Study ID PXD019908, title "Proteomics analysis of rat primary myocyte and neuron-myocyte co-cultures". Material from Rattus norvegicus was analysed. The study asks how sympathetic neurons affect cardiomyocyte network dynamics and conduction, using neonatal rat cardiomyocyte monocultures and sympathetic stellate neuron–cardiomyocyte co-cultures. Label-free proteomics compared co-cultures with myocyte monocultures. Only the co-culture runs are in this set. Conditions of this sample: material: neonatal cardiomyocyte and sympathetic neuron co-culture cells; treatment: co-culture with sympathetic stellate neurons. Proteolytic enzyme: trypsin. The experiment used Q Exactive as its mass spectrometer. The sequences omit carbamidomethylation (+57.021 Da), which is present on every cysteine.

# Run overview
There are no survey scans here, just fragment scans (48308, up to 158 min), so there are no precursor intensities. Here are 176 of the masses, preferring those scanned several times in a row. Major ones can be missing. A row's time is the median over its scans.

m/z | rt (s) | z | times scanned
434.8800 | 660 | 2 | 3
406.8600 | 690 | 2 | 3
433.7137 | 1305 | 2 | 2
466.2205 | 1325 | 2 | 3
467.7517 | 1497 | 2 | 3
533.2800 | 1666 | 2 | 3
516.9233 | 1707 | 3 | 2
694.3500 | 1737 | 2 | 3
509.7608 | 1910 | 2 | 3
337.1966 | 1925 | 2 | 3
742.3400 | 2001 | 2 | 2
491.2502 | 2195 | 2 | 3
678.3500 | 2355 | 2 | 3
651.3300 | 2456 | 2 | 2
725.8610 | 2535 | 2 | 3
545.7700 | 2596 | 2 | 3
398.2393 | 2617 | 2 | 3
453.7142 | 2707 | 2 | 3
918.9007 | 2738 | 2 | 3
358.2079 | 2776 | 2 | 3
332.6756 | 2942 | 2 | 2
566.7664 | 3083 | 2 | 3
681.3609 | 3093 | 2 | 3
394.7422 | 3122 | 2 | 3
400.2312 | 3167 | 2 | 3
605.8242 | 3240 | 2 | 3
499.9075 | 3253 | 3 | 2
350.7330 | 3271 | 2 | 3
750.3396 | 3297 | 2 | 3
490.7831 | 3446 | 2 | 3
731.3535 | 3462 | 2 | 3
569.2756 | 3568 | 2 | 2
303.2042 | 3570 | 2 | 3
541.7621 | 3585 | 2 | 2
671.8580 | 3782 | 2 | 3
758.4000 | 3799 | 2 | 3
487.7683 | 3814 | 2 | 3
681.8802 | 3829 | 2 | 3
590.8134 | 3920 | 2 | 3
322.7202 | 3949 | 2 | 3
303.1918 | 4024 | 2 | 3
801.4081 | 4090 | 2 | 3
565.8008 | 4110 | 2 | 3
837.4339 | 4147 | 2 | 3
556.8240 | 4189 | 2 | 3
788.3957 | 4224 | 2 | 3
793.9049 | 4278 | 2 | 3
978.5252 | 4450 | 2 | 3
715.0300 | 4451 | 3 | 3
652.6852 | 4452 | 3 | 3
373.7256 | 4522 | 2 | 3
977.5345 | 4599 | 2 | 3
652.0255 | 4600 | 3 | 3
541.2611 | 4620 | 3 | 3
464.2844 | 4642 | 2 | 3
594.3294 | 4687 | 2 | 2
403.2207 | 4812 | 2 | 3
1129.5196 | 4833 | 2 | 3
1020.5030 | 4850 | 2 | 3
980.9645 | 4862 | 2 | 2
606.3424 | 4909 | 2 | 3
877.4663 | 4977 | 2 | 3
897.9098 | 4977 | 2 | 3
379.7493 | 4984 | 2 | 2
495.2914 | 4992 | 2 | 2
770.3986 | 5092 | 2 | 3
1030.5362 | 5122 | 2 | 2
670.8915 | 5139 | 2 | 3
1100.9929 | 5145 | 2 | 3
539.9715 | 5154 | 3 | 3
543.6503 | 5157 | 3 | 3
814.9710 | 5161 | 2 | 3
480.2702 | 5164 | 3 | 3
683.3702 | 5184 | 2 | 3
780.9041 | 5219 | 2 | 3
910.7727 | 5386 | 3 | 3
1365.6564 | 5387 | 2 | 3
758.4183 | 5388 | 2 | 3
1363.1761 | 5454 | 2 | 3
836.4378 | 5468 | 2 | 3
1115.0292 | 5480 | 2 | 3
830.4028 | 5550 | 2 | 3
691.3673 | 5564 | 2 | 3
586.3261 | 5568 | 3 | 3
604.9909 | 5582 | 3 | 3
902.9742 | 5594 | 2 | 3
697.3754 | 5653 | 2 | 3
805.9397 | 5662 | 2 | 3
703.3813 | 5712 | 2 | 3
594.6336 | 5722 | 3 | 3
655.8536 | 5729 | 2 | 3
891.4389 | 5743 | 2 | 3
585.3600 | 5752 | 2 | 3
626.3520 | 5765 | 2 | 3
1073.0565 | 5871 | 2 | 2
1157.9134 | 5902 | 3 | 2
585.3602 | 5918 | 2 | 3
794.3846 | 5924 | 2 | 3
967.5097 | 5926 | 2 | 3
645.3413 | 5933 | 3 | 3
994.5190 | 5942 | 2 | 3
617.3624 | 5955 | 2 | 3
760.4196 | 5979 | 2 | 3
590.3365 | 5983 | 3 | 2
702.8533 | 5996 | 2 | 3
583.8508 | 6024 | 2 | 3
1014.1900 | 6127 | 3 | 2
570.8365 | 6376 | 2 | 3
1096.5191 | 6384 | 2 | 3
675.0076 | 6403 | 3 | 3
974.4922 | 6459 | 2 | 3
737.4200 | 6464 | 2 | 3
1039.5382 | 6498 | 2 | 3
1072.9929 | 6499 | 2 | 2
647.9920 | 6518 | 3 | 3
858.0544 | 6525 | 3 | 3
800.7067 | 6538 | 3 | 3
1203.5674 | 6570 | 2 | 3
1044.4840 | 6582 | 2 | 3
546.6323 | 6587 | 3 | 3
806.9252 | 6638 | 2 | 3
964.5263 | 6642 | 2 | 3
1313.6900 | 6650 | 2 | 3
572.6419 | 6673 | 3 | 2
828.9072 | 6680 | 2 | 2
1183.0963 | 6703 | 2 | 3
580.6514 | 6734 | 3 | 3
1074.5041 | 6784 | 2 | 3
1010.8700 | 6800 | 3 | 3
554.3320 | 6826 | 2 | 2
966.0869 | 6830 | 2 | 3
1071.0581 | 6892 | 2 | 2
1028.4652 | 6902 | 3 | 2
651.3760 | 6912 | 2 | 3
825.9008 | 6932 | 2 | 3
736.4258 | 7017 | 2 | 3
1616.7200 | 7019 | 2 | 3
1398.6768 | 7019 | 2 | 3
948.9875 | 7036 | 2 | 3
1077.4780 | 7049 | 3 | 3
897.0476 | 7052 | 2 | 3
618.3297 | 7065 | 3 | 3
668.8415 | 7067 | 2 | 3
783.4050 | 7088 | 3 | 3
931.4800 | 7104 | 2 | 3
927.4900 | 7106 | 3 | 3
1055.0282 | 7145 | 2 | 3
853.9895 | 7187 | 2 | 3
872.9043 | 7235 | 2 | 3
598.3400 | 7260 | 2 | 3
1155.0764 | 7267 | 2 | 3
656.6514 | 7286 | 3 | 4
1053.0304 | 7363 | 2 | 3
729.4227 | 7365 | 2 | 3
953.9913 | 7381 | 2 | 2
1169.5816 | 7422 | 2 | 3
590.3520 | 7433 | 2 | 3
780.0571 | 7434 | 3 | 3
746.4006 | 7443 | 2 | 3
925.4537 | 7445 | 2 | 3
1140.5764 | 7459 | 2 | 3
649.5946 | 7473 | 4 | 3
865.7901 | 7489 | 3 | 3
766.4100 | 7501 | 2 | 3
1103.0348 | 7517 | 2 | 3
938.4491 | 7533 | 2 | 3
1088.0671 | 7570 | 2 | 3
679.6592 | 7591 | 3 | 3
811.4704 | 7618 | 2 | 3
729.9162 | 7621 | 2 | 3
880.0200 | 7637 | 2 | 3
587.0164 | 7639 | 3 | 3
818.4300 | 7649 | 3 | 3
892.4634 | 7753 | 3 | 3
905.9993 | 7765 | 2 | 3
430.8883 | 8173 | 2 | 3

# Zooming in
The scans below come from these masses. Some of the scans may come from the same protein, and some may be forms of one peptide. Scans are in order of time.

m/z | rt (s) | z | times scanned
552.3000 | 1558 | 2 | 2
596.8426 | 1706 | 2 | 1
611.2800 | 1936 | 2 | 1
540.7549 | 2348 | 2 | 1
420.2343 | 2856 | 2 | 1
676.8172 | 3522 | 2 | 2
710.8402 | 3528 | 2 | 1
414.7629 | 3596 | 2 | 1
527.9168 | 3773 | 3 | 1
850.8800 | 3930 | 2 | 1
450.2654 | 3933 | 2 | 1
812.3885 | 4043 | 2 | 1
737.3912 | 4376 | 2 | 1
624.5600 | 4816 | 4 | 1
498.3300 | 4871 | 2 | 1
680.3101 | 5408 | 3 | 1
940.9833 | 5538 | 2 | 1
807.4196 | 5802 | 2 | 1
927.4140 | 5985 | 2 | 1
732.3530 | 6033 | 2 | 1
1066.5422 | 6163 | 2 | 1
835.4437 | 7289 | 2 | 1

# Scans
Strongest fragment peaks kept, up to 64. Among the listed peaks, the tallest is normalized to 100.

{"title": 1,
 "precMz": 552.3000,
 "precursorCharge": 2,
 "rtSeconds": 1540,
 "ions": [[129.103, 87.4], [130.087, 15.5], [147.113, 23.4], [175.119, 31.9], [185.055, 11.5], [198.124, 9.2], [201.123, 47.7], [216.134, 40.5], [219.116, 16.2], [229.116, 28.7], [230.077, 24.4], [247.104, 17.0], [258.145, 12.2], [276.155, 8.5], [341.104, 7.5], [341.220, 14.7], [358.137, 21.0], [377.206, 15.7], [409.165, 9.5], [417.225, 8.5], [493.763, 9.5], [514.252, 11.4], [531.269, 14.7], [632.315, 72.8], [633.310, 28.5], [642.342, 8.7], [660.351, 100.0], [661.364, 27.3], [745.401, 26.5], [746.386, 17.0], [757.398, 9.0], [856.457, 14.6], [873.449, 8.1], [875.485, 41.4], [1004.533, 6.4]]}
First choice: VESKPSVTEK
Assignment confidence: 0.99
Source protein: Microtubule-associated protein 1B (Map1b, P15205)
Assignments: [(129.103, "y1-H2O"), (130.087, "y1-NH3"), (147.113, "y1"), (201.123, "a2"), (229.116, "b2"), (258.145, "y2-H2O"), (276.155, "y2"), (377.206, "y3"), (493.763, "y9-H2O 2+"), (514.252, "PSVTE internal"), (642.342, "y6-H2O"), (660.351, "y6"), (875.485, "y8"), (1004.533, "y9")]

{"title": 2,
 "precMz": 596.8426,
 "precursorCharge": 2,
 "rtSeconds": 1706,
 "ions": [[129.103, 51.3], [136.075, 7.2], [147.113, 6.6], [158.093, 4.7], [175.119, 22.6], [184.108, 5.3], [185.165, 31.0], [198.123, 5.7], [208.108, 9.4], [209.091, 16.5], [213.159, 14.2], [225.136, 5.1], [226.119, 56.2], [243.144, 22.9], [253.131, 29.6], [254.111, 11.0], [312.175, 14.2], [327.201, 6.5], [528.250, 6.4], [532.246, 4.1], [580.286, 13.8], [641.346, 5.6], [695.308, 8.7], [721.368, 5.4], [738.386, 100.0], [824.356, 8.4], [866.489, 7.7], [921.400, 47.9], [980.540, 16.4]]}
First choice: VINKPISEHR
Assignment confidence: 0.99
Source protein: Malic enzyme (Me2, A0A0G2K502)
Assignments: [(158.093, "y1-NH3"), (175.119, "y1"), (185.165, "a2"), (213.159, "b2"), (243.144, "NK internal"), (312.175, "y2"), (327.201, "b3"), (528.250, "y4"), (641.346, "y5"), (721.368, "y6-NH3"), (738.386, "y6"), (866.489, "y7"), (980.540, "y8")]

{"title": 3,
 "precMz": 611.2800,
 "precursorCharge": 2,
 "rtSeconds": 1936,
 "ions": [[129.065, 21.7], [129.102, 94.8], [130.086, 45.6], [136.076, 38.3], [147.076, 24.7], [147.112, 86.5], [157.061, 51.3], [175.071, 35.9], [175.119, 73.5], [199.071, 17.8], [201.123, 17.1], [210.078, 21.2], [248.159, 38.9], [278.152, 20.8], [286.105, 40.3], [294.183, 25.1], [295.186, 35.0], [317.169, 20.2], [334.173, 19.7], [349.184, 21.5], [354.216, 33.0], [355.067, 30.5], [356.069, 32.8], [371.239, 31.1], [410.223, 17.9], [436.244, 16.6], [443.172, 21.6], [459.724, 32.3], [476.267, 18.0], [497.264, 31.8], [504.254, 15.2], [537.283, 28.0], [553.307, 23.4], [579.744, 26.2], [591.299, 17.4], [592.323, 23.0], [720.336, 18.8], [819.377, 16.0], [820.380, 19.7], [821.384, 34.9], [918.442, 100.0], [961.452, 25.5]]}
First choice: SSEPTEDVETK
Assignment confidence: 0.90
Source protein: Trans-Golgi network integral membrane protein TGN38 (Ttgn1, P19814)
Assignments: [(129.102, "y1-H2O"), (130.086, "y1-NH3"), (147.076, "a2"), (147.112, "y1"), (157.061, "b2-H2O"), (175.071, "b2"), (248.159, "y2"), (286.105, "b3-H2O"), (443.172, "PTED internal"), (459.724, "y8 2+"), (476.267, "y4"), (591.299, "y5"), (720.336, "y6"), (821.384, "y7"), (918.442, "y8")]

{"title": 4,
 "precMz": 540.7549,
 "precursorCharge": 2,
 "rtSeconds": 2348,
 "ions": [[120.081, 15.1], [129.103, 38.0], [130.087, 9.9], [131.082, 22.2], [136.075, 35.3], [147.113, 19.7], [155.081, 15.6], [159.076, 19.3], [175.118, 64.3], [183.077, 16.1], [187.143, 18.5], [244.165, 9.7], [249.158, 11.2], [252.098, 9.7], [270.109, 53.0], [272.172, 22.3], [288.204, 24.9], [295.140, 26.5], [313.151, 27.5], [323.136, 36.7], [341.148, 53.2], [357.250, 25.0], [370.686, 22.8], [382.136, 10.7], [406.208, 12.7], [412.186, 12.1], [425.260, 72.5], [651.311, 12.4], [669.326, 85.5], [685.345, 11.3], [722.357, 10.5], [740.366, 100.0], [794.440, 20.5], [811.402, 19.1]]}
First choice: (-17.03)-QASAAEDHIR
Assignment confidence: 0.99
Source protein: Lamin B2 (Lmnb2, D3ZLC1)
Assignments: [(131.082, "AS-CO internal"), (155.081, "a2"), (159.076, "AS internal"), (175.118, "y1"), (183.077, "b2"), (252.098, "b3-H2O"), (270.109, "b3"), (288.204, "y2"), (313.151, "a4"), (323.136, "b4-H2O"), (341.148, "b4"), (370.686, "y6 2+"), (382.136, "EDH internal"), (406.208, "y7 2+"), (412.186, "b5"), (425.260, "y3"), (651.311, "y5-H2O"), (669.326, "y5"), (722.357, "y6-H2O"), (740.366, "y6"), (811.402, "y7")]

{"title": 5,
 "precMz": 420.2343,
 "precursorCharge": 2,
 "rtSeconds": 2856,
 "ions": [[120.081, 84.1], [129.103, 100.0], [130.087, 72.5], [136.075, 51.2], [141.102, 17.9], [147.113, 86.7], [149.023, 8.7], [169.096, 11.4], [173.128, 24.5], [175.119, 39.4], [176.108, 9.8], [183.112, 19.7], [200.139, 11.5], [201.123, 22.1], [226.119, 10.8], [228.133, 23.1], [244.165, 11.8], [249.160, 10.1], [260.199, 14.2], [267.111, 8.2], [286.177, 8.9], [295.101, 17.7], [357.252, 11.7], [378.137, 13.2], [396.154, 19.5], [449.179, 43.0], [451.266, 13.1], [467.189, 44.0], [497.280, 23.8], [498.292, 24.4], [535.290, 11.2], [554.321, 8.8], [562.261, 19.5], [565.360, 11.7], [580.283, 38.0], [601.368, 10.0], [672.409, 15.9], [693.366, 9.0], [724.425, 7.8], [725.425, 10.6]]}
First choice: (+27.99)-EHTALLK
Assignment confidence: 0.35
Other contenders: EHT(+27.99)ALLK (confidence 0.15)
Source protein: Large ribosomal subunit protein eL33 (Rpl35a, P04646), if the peptide is right
Assignments for the leading candidate: [(129.103, "y1-H2O"), (130.087, "y1-NH3"), (147.113, "y1"), (260.199, "y2"), (267.111, "a2"), (286.177, "TAL internal"), (295.101, "b2"), (378.137, "b3-H2O"), (396.154, "b3"), (449.179, "b4-H2O"), (467.189, "b4"), (562.261, "b5-H2O"), (580.283, "b5"), (693.366, "b6")]

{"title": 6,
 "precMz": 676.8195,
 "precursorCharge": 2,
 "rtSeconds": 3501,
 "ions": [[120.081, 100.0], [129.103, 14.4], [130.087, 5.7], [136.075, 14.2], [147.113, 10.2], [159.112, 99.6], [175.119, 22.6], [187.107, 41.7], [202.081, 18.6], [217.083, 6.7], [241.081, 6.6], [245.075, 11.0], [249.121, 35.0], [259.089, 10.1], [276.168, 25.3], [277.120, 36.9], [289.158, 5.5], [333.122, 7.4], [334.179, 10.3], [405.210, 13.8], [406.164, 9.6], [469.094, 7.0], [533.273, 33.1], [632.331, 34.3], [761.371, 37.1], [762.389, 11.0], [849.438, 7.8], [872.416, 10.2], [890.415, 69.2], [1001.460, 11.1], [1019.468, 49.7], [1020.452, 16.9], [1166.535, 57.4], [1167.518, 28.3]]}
First choice: SVFEEEVQETR
Assignment confidence: 0.99
Source protein: Lamin B2 (Lmnb2, D3ZLC1)
Assignments: [(120.081, "immonium F"), (159.112, "a2"), (175.119, "y1"), (187.107, "b2"), (249.121, "FE-CO internal"), (276.168, "y2"), (277.120, "FE internal"), (334.179, "b3"), (405.210, "y3"), (406.164, "FEE internal"), (533.273, "y4"), (632.331, "y5"), (761.371, "y6"), (872.416, "y7-H2O"), (890.415, "y7"), (1001.460, "y8-H2O"), (1019.468, "y8"), (1166.535, "y9")]

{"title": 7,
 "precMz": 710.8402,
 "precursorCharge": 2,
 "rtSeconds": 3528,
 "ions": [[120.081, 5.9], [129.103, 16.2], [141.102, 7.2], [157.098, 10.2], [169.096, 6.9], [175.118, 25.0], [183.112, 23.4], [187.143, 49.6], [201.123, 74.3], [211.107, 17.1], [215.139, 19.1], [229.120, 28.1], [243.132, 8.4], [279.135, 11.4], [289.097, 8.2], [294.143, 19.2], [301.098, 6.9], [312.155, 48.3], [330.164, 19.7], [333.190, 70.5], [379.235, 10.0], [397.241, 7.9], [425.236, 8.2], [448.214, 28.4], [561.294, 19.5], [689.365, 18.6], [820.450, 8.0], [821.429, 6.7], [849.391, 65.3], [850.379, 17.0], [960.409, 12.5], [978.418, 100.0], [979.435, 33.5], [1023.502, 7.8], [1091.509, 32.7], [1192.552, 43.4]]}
First choice: EVTIECQIDGTR
Assignment confidence: 0.99
Source protein: Sodium/potassium-transporting ATPase subunit beta-3 (Atp1b3, Q63377)
Assignments: [(175.118, "y1"), (187.143, "TI-CO internal"), (201.123, "a2"), (211.107, "b2-H2O"), (215.139, "TI internal"), (229.120, "b2"), (243.132, "IE internal"), (289.097, "CQ internal"), (312.155, "b3-H2O"), (330.164, "b3"), (333.190, "y3"), (425.236, "b4-H2O"), (448.214, "y4"), (561.294, "y5"), (689.365, "y6"), (849.391, "y7"), (960.409, "y8-H2O"), (978.418, "y8"), (1091.509, "y9"), (1192.552, "y10")]

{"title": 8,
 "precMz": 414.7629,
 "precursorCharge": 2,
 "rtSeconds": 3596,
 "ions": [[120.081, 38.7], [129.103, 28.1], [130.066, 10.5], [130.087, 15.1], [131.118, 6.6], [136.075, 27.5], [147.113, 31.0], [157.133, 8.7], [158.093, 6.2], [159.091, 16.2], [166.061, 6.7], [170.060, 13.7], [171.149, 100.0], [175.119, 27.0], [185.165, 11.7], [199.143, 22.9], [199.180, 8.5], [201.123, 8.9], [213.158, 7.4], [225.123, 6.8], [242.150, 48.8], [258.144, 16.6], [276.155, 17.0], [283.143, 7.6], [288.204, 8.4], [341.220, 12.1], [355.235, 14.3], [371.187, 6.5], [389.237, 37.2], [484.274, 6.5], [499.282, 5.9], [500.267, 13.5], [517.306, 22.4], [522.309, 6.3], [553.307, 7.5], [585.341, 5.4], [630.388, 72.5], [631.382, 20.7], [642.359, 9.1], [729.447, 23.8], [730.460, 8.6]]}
First choice: VVLQLEK
Assignment confidence: 0.99
Source protein: Inositol polyphosphate-5-phosphatase A (Inpp5a, D3ZZX1) (or a close relative)
Assignments: [(129.103, "y1-H2O"), (130.087, "y1-NH3"), (147.113, "y1"), (171.149, "a2"), (185.165, "VL-CO internal"), (199.143, "b2"), (213.158, "VL internal"), (242.150, "LQ internal"), (258.144, "y2-H2O"), (276.155, "y2"), (341.220, "VLQ internal"), (355.235, "LQL internal"), (389.237, "y3"), (484.274, "LQLE internal"), (499.282, "y4-H2O"), (500.267, "y4-NH3"), (517.306, "y4"), (630.388, "y5"), (729.447, "y6")]

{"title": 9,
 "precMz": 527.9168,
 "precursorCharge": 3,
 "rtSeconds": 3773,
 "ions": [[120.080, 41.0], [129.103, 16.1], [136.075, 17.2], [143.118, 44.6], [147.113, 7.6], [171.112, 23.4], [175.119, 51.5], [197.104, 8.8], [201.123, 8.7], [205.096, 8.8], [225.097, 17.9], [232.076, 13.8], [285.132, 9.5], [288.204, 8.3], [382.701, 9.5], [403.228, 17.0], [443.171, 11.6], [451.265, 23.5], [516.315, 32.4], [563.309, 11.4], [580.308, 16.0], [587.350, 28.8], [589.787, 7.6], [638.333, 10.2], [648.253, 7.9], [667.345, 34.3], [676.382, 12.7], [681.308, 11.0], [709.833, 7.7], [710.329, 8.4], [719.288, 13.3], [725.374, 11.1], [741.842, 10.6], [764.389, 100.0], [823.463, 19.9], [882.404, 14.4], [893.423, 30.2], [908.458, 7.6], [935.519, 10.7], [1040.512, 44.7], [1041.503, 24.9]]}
First choice: VAM(+15.99)SHFEPSEYIR
Assignment confidence: 0.99
Source protein: Aconitate hydratase, mitochondrial (Aco2, Q9ER34)
Assignments: [(120.080, "immonium F"), (136.075, "immonium Y"), (143.118, "a2"), (171.112, "b2"), (175.119, "y1"), (197.104, "SH-CO internal"), (225.097, "SH internal"), (285.132, "HF internal"), (288.204, "y2"), (382.701, "y6 2+"), (443.171, "AM(+15.99)SH internal"), (451.265, "y3"), (580.308, "y4"), (667.345, "y5"), (741.842, "y12 2+"), (764.389, "y6"), (893.423, "y7"), (1040.512, "y8")]

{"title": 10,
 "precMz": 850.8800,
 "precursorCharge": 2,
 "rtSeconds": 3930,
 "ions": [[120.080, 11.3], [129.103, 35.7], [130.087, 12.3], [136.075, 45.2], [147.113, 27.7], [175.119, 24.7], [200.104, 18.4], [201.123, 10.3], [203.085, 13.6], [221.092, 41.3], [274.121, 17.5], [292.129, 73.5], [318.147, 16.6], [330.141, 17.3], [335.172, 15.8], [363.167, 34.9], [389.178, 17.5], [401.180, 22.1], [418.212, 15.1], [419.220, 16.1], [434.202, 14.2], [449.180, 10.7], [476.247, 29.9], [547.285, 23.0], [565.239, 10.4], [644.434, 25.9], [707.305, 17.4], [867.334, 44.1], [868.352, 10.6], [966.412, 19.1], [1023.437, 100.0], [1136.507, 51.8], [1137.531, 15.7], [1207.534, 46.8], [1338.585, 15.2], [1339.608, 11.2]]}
First choice: YGAAMALGVCCAGTGNK
Assignment confidence: 0.99
Source protein: 26S proteasome non-ATPase regulatory subunit 1 (Psmd1, O88761)
Assignments: [(129.103, "y1-H2O"), (130.087, "y1-NH3"), (136.075, "immonium Y"), (147.113, "y1"), (200.104, "GAA internal"), (203.085, "b2-H2O"), (221.092, "b2"), (274.121, "b3-H2O"), (292.129, "b3"), (330.141, "GTGN internal"), (335.172, "a4"), (363.167, "b4"), (419.220, "y4"), (476.247, "y5"), (547.285, "y6"), (565.239, "b6"), (707.305, "y7"), (867.334, "y8"), (966.412, "y9"), (1023.437, "y10"), (1136.507, "y11"), (1207.534, "y12"), (1338.585, "y13")]

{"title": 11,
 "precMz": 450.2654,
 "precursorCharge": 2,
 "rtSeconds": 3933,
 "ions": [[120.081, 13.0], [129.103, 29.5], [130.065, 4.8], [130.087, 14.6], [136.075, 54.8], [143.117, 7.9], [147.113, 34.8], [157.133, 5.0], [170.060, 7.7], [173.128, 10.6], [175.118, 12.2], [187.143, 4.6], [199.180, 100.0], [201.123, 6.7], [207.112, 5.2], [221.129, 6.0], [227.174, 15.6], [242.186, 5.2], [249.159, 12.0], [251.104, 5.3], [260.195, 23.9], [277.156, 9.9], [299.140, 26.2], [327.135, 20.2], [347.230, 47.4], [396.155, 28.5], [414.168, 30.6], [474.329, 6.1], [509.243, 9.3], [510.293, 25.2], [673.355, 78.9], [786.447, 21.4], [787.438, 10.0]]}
First choice: IYIYSLK
Assignment confidence: 0.99
Source protein: non-specific serine/threonine protein kinase (Lrrk1, D3ZRJ7)
Assignments: [(129.103, "y1-H2O"), (130.087, "y1-NH3"), (136.075, "immonium Y"), (147.113, "y1"), (242.186, "y2-H2O"), (249.159, "a2"), (260.195, "y2"), (277.156, "b2"), (347.230, "y3"), (510.293, "y4"), (786.447, "y6")]

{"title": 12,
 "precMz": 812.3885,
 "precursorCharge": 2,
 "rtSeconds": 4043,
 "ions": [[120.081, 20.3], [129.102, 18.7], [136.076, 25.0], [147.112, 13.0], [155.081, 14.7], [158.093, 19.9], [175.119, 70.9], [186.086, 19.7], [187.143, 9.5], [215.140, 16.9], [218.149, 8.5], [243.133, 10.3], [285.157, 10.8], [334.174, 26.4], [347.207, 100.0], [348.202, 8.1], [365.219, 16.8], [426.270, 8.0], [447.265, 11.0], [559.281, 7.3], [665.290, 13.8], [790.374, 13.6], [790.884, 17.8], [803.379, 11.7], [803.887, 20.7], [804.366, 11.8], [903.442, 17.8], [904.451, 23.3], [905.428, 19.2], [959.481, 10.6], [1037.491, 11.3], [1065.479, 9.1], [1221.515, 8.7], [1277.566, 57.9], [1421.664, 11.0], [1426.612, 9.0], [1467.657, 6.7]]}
First choice: no confident match

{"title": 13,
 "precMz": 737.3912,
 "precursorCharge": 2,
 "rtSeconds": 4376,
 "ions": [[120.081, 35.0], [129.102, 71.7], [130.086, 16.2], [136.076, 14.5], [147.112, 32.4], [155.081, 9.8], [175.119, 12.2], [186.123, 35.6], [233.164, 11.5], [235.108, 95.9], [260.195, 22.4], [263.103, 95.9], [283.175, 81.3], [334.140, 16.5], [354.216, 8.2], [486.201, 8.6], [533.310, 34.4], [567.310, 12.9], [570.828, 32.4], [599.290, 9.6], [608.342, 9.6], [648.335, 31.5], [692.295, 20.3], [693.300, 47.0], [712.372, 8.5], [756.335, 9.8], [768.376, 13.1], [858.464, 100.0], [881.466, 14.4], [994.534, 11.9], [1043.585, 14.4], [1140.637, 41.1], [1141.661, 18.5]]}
First choice: DFAPGKPLN(+0.98)CIIK
Assignment confidence: 0.99
Source protein: Aconitate hydratase, mitochondrial (Aco2, Q9ER34)
Assignments: [(120.081, "immonium F"), (129.102, "y1-H2O"), (130.086, "y1-NH3"), (147.112, "y1"), (155.081, "PG internal"), (186.123, "GK internal"), (235.108, "a2"), (260.195, "y2"), (263.103, "b2"), (283.175, "PGK internal"), (334.140, "b3"), (486.201, "PLN(+0.98)C internal"), (533.310, "y4"), (570.828, "y10 2+"), (648.335, "y5"), (858.464, "y7"), (1043.585, "y9"), (1140.637, "y10")]

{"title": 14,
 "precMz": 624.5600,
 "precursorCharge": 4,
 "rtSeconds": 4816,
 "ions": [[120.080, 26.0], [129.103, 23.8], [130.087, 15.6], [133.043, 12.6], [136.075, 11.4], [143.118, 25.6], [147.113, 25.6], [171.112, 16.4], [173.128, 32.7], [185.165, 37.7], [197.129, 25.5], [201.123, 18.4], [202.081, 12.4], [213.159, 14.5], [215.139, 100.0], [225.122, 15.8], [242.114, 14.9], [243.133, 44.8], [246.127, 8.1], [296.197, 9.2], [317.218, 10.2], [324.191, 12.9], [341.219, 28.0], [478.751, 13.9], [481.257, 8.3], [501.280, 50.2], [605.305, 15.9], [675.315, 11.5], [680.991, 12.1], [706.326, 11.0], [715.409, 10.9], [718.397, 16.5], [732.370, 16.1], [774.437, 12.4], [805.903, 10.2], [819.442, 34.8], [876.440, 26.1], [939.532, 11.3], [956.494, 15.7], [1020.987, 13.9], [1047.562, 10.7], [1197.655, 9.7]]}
First choice: ELVLSNNDFHEAGIHTLCQGLK
Assignment confidence: 0.90
Source protein: Ribonuclease inhibitor (Rnh1, P29315)
Assignments: [(120.080, "immonium F"), (129.103, "y1-H2O"), (130.087, "y1-NH3"), (133.043, "immonium C(cam)"), (143.118, "GI-CO internal"), (147.113, "y1"), (171.112, "GI internal"), (173.128, "LS-CO internal"), (185.165, "LV-CO internal"), (201.123, "LS internal"), (202.081, "SN internal"), (213.159, "LV internal"), (215.139, "a2"), (225.122, "b2-H2O"), (243.133, "b2"), (317.218, "y3"), (324.191, "b3-H2O"), (478.751, "y8 2+"), (605.305, "y5"), (680.991, "y18 3+"), (718.397, "y6"), (732.370, "y13 2+"), (805.903, "y14 2+"), (819.442, "y7"), (956.494, "y8"), (1020.987, "y18 2+"), (1197.655, "y11")]

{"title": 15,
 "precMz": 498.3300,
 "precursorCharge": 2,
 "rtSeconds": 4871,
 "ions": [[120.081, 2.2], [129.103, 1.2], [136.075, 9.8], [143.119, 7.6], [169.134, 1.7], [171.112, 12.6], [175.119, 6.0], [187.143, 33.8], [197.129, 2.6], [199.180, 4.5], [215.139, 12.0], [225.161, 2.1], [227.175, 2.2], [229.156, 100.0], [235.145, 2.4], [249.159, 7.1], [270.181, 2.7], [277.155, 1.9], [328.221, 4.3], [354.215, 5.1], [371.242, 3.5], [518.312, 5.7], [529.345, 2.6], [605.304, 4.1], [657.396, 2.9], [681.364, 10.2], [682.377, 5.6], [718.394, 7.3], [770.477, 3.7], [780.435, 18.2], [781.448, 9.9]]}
First choice: no reliable match

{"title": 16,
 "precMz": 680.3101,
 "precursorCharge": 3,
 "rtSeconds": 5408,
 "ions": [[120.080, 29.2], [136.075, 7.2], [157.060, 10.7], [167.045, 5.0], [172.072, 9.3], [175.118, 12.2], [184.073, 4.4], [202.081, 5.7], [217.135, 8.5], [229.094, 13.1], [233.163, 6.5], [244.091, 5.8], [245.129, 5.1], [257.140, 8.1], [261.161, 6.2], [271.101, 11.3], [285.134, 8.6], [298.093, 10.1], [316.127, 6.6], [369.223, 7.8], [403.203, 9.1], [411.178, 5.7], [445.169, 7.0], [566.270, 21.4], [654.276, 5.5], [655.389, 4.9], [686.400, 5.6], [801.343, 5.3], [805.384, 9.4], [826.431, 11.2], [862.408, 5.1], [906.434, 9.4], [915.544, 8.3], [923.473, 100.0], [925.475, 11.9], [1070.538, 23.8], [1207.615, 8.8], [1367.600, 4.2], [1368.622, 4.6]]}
First choice: no peptide assigned

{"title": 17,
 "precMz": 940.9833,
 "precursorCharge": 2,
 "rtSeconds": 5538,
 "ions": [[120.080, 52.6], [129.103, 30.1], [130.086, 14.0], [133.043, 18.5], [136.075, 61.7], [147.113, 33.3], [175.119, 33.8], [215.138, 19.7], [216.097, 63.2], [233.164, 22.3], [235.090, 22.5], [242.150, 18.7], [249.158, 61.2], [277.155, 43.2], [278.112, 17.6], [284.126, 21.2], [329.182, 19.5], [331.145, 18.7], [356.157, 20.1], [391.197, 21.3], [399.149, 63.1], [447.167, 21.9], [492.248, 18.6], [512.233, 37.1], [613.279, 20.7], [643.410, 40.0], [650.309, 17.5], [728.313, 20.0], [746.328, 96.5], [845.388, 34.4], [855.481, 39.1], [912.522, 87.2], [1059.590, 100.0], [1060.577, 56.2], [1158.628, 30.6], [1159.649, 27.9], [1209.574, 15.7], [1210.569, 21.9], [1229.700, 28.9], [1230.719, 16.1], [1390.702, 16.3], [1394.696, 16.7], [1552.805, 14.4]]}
First choice: LYNTCAVFGPDGNLLVK
Assignment confidence: 0.99
Source protein: Omega-amidase NIT2 (Nit2, Q497B0)
Assignments: [(120.080, "immonium F"), (129.103, "y1-H2O"), (130.086, "y1-NH3"), (133.043, "immonium C(cam)"), (136.075, "immonium Y"), (147.113, "y1"), (216.097, "NT internal"), (249.158, "a2"), (277.155, "b2"), (278.112, "YN internal"), (331.145, "CAV internal"), (391.197, "b3"), (447.167, "NTCA internal"), (492.248, "b4"), (643.410, "y6"), (855.481, "y8"), (912.522, "y9"), (1059.590, "y10"), (1229.700, "y12")]

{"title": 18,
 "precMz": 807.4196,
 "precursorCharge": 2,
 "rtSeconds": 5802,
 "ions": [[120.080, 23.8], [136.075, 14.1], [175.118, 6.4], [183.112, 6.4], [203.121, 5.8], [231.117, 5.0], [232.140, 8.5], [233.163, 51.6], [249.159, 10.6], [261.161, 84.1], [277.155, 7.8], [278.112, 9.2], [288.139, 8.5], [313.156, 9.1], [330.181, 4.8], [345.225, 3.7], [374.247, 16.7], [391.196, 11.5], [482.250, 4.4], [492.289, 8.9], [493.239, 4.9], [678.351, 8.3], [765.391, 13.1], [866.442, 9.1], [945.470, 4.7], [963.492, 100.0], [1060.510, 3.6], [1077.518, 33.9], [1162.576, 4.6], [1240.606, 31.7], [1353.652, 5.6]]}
First choice: LFIYNPTSGEFLGR
Assignment confidence: 0.99
Source protein: Sodium/potassium-transporting ATPase subunit beta-3 (Atp1b3, Q63377)
Assignments: [(120.080, "immonium F"), (136.075, "immonium Y"), (175.118, "y1"), (232.140, "y2"), (233.163, "a2"), (249.159, "IY-CO internal"), (261.161, "b2"), (277.155, "IY internal"), (278.112, "YN internal"), (345.225, "y3"), (374.247, "b3"), (391.196, "IYN internal"), (482.250, "y9 2+"), (492.289, "y4"), (678.351, "y6"), (765.391, "y7"), (866.442, "y8"), (945.470, "y9-H2O"), (963.492, "y9"), (1060.510, "y10-NH3"), (1077.518, "y10"), (1240.606, "y11")]

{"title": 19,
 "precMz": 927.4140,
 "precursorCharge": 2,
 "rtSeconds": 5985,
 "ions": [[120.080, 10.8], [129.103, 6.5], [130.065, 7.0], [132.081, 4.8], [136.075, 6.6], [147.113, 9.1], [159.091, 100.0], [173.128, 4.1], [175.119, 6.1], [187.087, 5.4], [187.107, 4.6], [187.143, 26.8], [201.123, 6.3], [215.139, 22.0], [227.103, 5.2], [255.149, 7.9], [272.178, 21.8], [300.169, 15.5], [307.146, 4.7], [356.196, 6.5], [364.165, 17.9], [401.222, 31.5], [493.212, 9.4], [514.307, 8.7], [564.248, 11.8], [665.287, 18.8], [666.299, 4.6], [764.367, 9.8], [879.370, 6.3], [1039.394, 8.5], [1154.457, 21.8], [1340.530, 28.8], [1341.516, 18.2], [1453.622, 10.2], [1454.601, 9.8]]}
First choice: TLWLWDCDVTAEGCK
Assignment confidence: 0.99
Source protein: Ribonuclease inhibitor (Rnh1, P29315)
Assignments: [(129.103, "y1-H2O"), (147.113, "y1"), (159.091, "immonium W"), (173.128, "VT-CO internal"), (187.143, "a2"), (201.123, "VT internal"), (215.139, "b2"), (307.146, "y2"), (364.165, "y3"), (401.222, "b3"), (493.212, "y4"), (514.307, "b4"), (564.248, "y5"), (665.287, "y6"), (764.367, "y7"), (1154.457, "y10"), (1340.530, "y11"), (1453.622, "y12")]

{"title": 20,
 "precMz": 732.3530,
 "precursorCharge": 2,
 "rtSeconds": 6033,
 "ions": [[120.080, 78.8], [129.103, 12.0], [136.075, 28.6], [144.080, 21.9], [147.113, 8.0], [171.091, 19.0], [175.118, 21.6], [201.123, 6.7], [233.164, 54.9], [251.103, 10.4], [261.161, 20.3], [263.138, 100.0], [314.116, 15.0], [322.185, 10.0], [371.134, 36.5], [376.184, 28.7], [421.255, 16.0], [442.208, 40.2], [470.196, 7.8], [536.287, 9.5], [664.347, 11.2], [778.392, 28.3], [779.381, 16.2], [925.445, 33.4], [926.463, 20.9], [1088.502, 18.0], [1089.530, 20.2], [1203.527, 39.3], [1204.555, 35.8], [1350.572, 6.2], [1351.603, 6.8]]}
First choice: LFDYFNQDVFR
Assignment confidence: 0.99
Source protein: Inositol polyphosphate-5-phosphatase A (Inpp5a, D3ZZX1)
Assignments: [(120.080, "immonium F"), (136.075, "immonium Y"), (175.118, "y1"), (233.164, "a2"), (261.161, "b2"), (322.185, "y2"), (376.184, "b3"), (421.255, "y3"), (536.287, "y4"), (664.347, "y5"), (778.392, "y6"), (925.445, "y7"), (1088.502, "y8"), (1203.527, "y9")]

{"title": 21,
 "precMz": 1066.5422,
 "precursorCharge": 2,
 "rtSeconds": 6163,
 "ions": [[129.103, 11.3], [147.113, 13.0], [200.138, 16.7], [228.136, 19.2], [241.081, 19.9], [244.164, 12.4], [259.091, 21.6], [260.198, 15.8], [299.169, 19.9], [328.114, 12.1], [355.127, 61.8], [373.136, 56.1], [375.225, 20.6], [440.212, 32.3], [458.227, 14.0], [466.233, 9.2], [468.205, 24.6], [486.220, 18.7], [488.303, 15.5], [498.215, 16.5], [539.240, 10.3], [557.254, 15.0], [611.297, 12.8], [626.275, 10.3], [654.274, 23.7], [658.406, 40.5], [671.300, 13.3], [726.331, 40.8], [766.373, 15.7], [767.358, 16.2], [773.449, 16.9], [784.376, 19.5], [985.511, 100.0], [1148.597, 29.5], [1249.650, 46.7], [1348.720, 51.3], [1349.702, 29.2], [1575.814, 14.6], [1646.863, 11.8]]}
First choice: EENIANIVTYPDDGLIDLK
Assignment confidence: 0.99
Source protein: Sodium/potassium-transporting ATPase subunit beta-3 (Atp1b3, Q63377)
Assignments: [(129.103, "y1-H2O"), (147.113, "y1"), (200.138, "NI-CO internal"), (228.136, "NI internal"), (241.081, "b2-H2O"), (259.091, "b2"), (260.198, "y2"), (299.169, "NIA internal"), (328.114, "PDD internal"), (355.127, "b3-H2O"), (373.136, "b3"), (375.225, "y3"), (458.227, "a4"), (468.205, "b4-H2O"), (486.220, "b4"), (488.303, "y4"), (539.240, "b5-H2O"), (557.254, "b5"), (654.274, "b6-NH3"), (658.406, "y6"), (671.300, "b6"), (766.373, "b7-H2O"), (767.358, "b7-NH3"), (773.449, "y7"), (784.376, "b7"), (985.511, "y9"), (1148.597, "y10"), (1249.650, "y11"), (1348.720, "y12"), (1575.814, "y14"), (1646.863, "y15")]

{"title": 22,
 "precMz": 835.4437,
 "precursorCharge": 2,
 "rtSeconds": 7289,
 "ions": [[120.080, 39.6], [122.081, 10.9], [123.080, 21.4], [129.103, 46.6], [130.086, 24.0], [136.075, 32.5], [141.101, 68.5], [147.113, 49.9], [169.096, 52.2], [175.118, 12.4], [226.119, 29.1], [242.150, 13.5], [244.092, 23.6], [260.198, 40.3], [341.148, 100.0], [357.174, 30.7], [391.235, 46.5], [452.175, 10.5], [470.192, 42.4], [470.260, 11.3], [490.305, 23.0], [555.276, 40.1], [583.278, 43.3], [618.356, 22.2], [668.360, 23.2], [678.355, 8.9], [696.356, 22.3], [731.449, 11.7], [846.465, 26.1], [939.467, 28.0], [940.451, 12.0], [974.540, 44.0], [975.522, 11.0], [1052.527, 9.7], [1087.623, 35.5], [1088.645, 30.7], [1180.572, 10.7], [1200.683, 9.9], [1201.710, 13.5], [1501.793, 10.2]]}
First choice: PAGDELLQDIQVMLK
Assignment confidence: 0.99
Source protein: DNA replication licensing factor MCM5 (Mcm5, A0ABK0M285)
Assignments: [(129.103, "y1-H2O"), (130.086, "y1-NH3"), (141.101, "a2"), (147.113, "y1"), (169.096, "b2"), (226.119, "b3"), (242.150, "LQ internal"), (244.092, "QD internal"), (260.198, "y2"), (341.148, "b4"), (357.174, "LQD internal"), (391.235, "y3"), (452.175, "b5-H2O"), (470.192, "b5"), (470.260, "LLQD internal"), (490.305, "y4"), (555.276, "a6"), (583.278, "b6"), (618.356, "y5"), (668.360, "a7"), (678.355, "b7-H2O"), (696.356, "b7"), (731.449, "y6"), (846.465, "y7"), (974.540, "y8"), (1052.527, "b10"), (1087.623, "y9"), (1180.572, "b11"), (1200.683, "y10"), (1501.793, "y13")]

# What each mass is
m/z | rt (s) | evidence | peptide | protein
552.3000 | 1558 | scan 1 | VESKPSVTEK | Map1b
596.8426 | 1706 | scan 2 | VINKPISEHR | Me2
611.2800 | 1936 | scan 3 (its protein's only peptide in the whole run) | SSEPTEDVETK | Ttgn1 (rests on one peptide)
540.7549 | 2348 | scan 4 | (-17.03)-QASAAEDHIR | Lmnb2
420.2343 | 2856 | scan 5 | (+27.99)-EHTALLK (only a guess) | Rpl35a, if the peptide is right
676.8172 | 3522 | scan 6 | SVFEEEVQETR | Lmnb2
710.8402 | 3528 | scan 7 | EVTIECQIDGTR | Atp1b3
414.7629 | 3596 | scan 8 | VVLQLEK | Inpp5a (or a close relative)
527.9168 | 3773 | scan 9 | VAM(+15.99)SHFEPSEYIR | Aco2
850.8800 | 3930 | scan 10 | YGAAMALGVCCAGTGNK | Psmd1
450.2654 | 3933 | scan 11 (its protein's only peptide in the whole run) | IYIYSLK | Lrrk1 (rests on one peptide)
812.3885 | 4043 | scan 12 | no label | -
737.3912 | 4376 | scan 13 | DFAPGKPLN(+0.98)CIIK | Aco2
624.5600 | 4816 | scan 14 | ELVLSNNDFHEAGIHTLCQGLK | Rnh1
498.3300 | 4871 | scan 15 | no label | -
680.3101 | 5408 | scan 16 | no label | -
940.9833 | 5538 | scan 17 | LYNTCAVFGPDGNLLVK | Nit2
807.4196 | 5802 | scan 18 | LFIYNPTSGEFLGR | Atp1b3
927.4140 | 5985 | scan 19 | TLWLWDCDVTAEGCK | Rnh1
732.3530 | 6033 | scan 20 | LFDYFNQDVFR | Inpp5a
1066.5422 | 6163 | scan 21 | EENIANIVTYPDDGLIDLK | Atp1b3
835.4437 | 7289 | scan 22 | PAGDELLQDIQVMLK | Mcm5

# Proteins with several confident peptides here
- Scans 4 and 6: 2 peptides of Lamin B2 (Lmnb2, D3ZLC1). These scans cover residues 220-230 and 323-332 of its 640 residues.
- Scans 7, 18 and 21: 3 peptides of Sodium/potassium-transporting ATPase subunit beta-3 (Atp1b3, Q63377). These scans cover residues 18-31, 195-213 and 245-256 of its 279 residues.
- Scans 8 and 20: 2 peptides of Inositol polyphosphate-5-phosphatase A (Inpp5a, D3ZZX1). These scans cover residues 277-283 and 285-295 of its 412 residues. 1 of the peptides could also come from a close relative.
- Scans 9 and 13: 2 peptides of Aconitate hydratase, mitochondrial (Aco2, Q9ER34). These scans cover residues 32-44 and 731-743 of its 780 residues.
- Scans 14 and 19: 2 peptides of Ribonuclease inhibitor (Rnh1, P29315). These scans cover residues 169-190 and 255-269 of its 456 residues.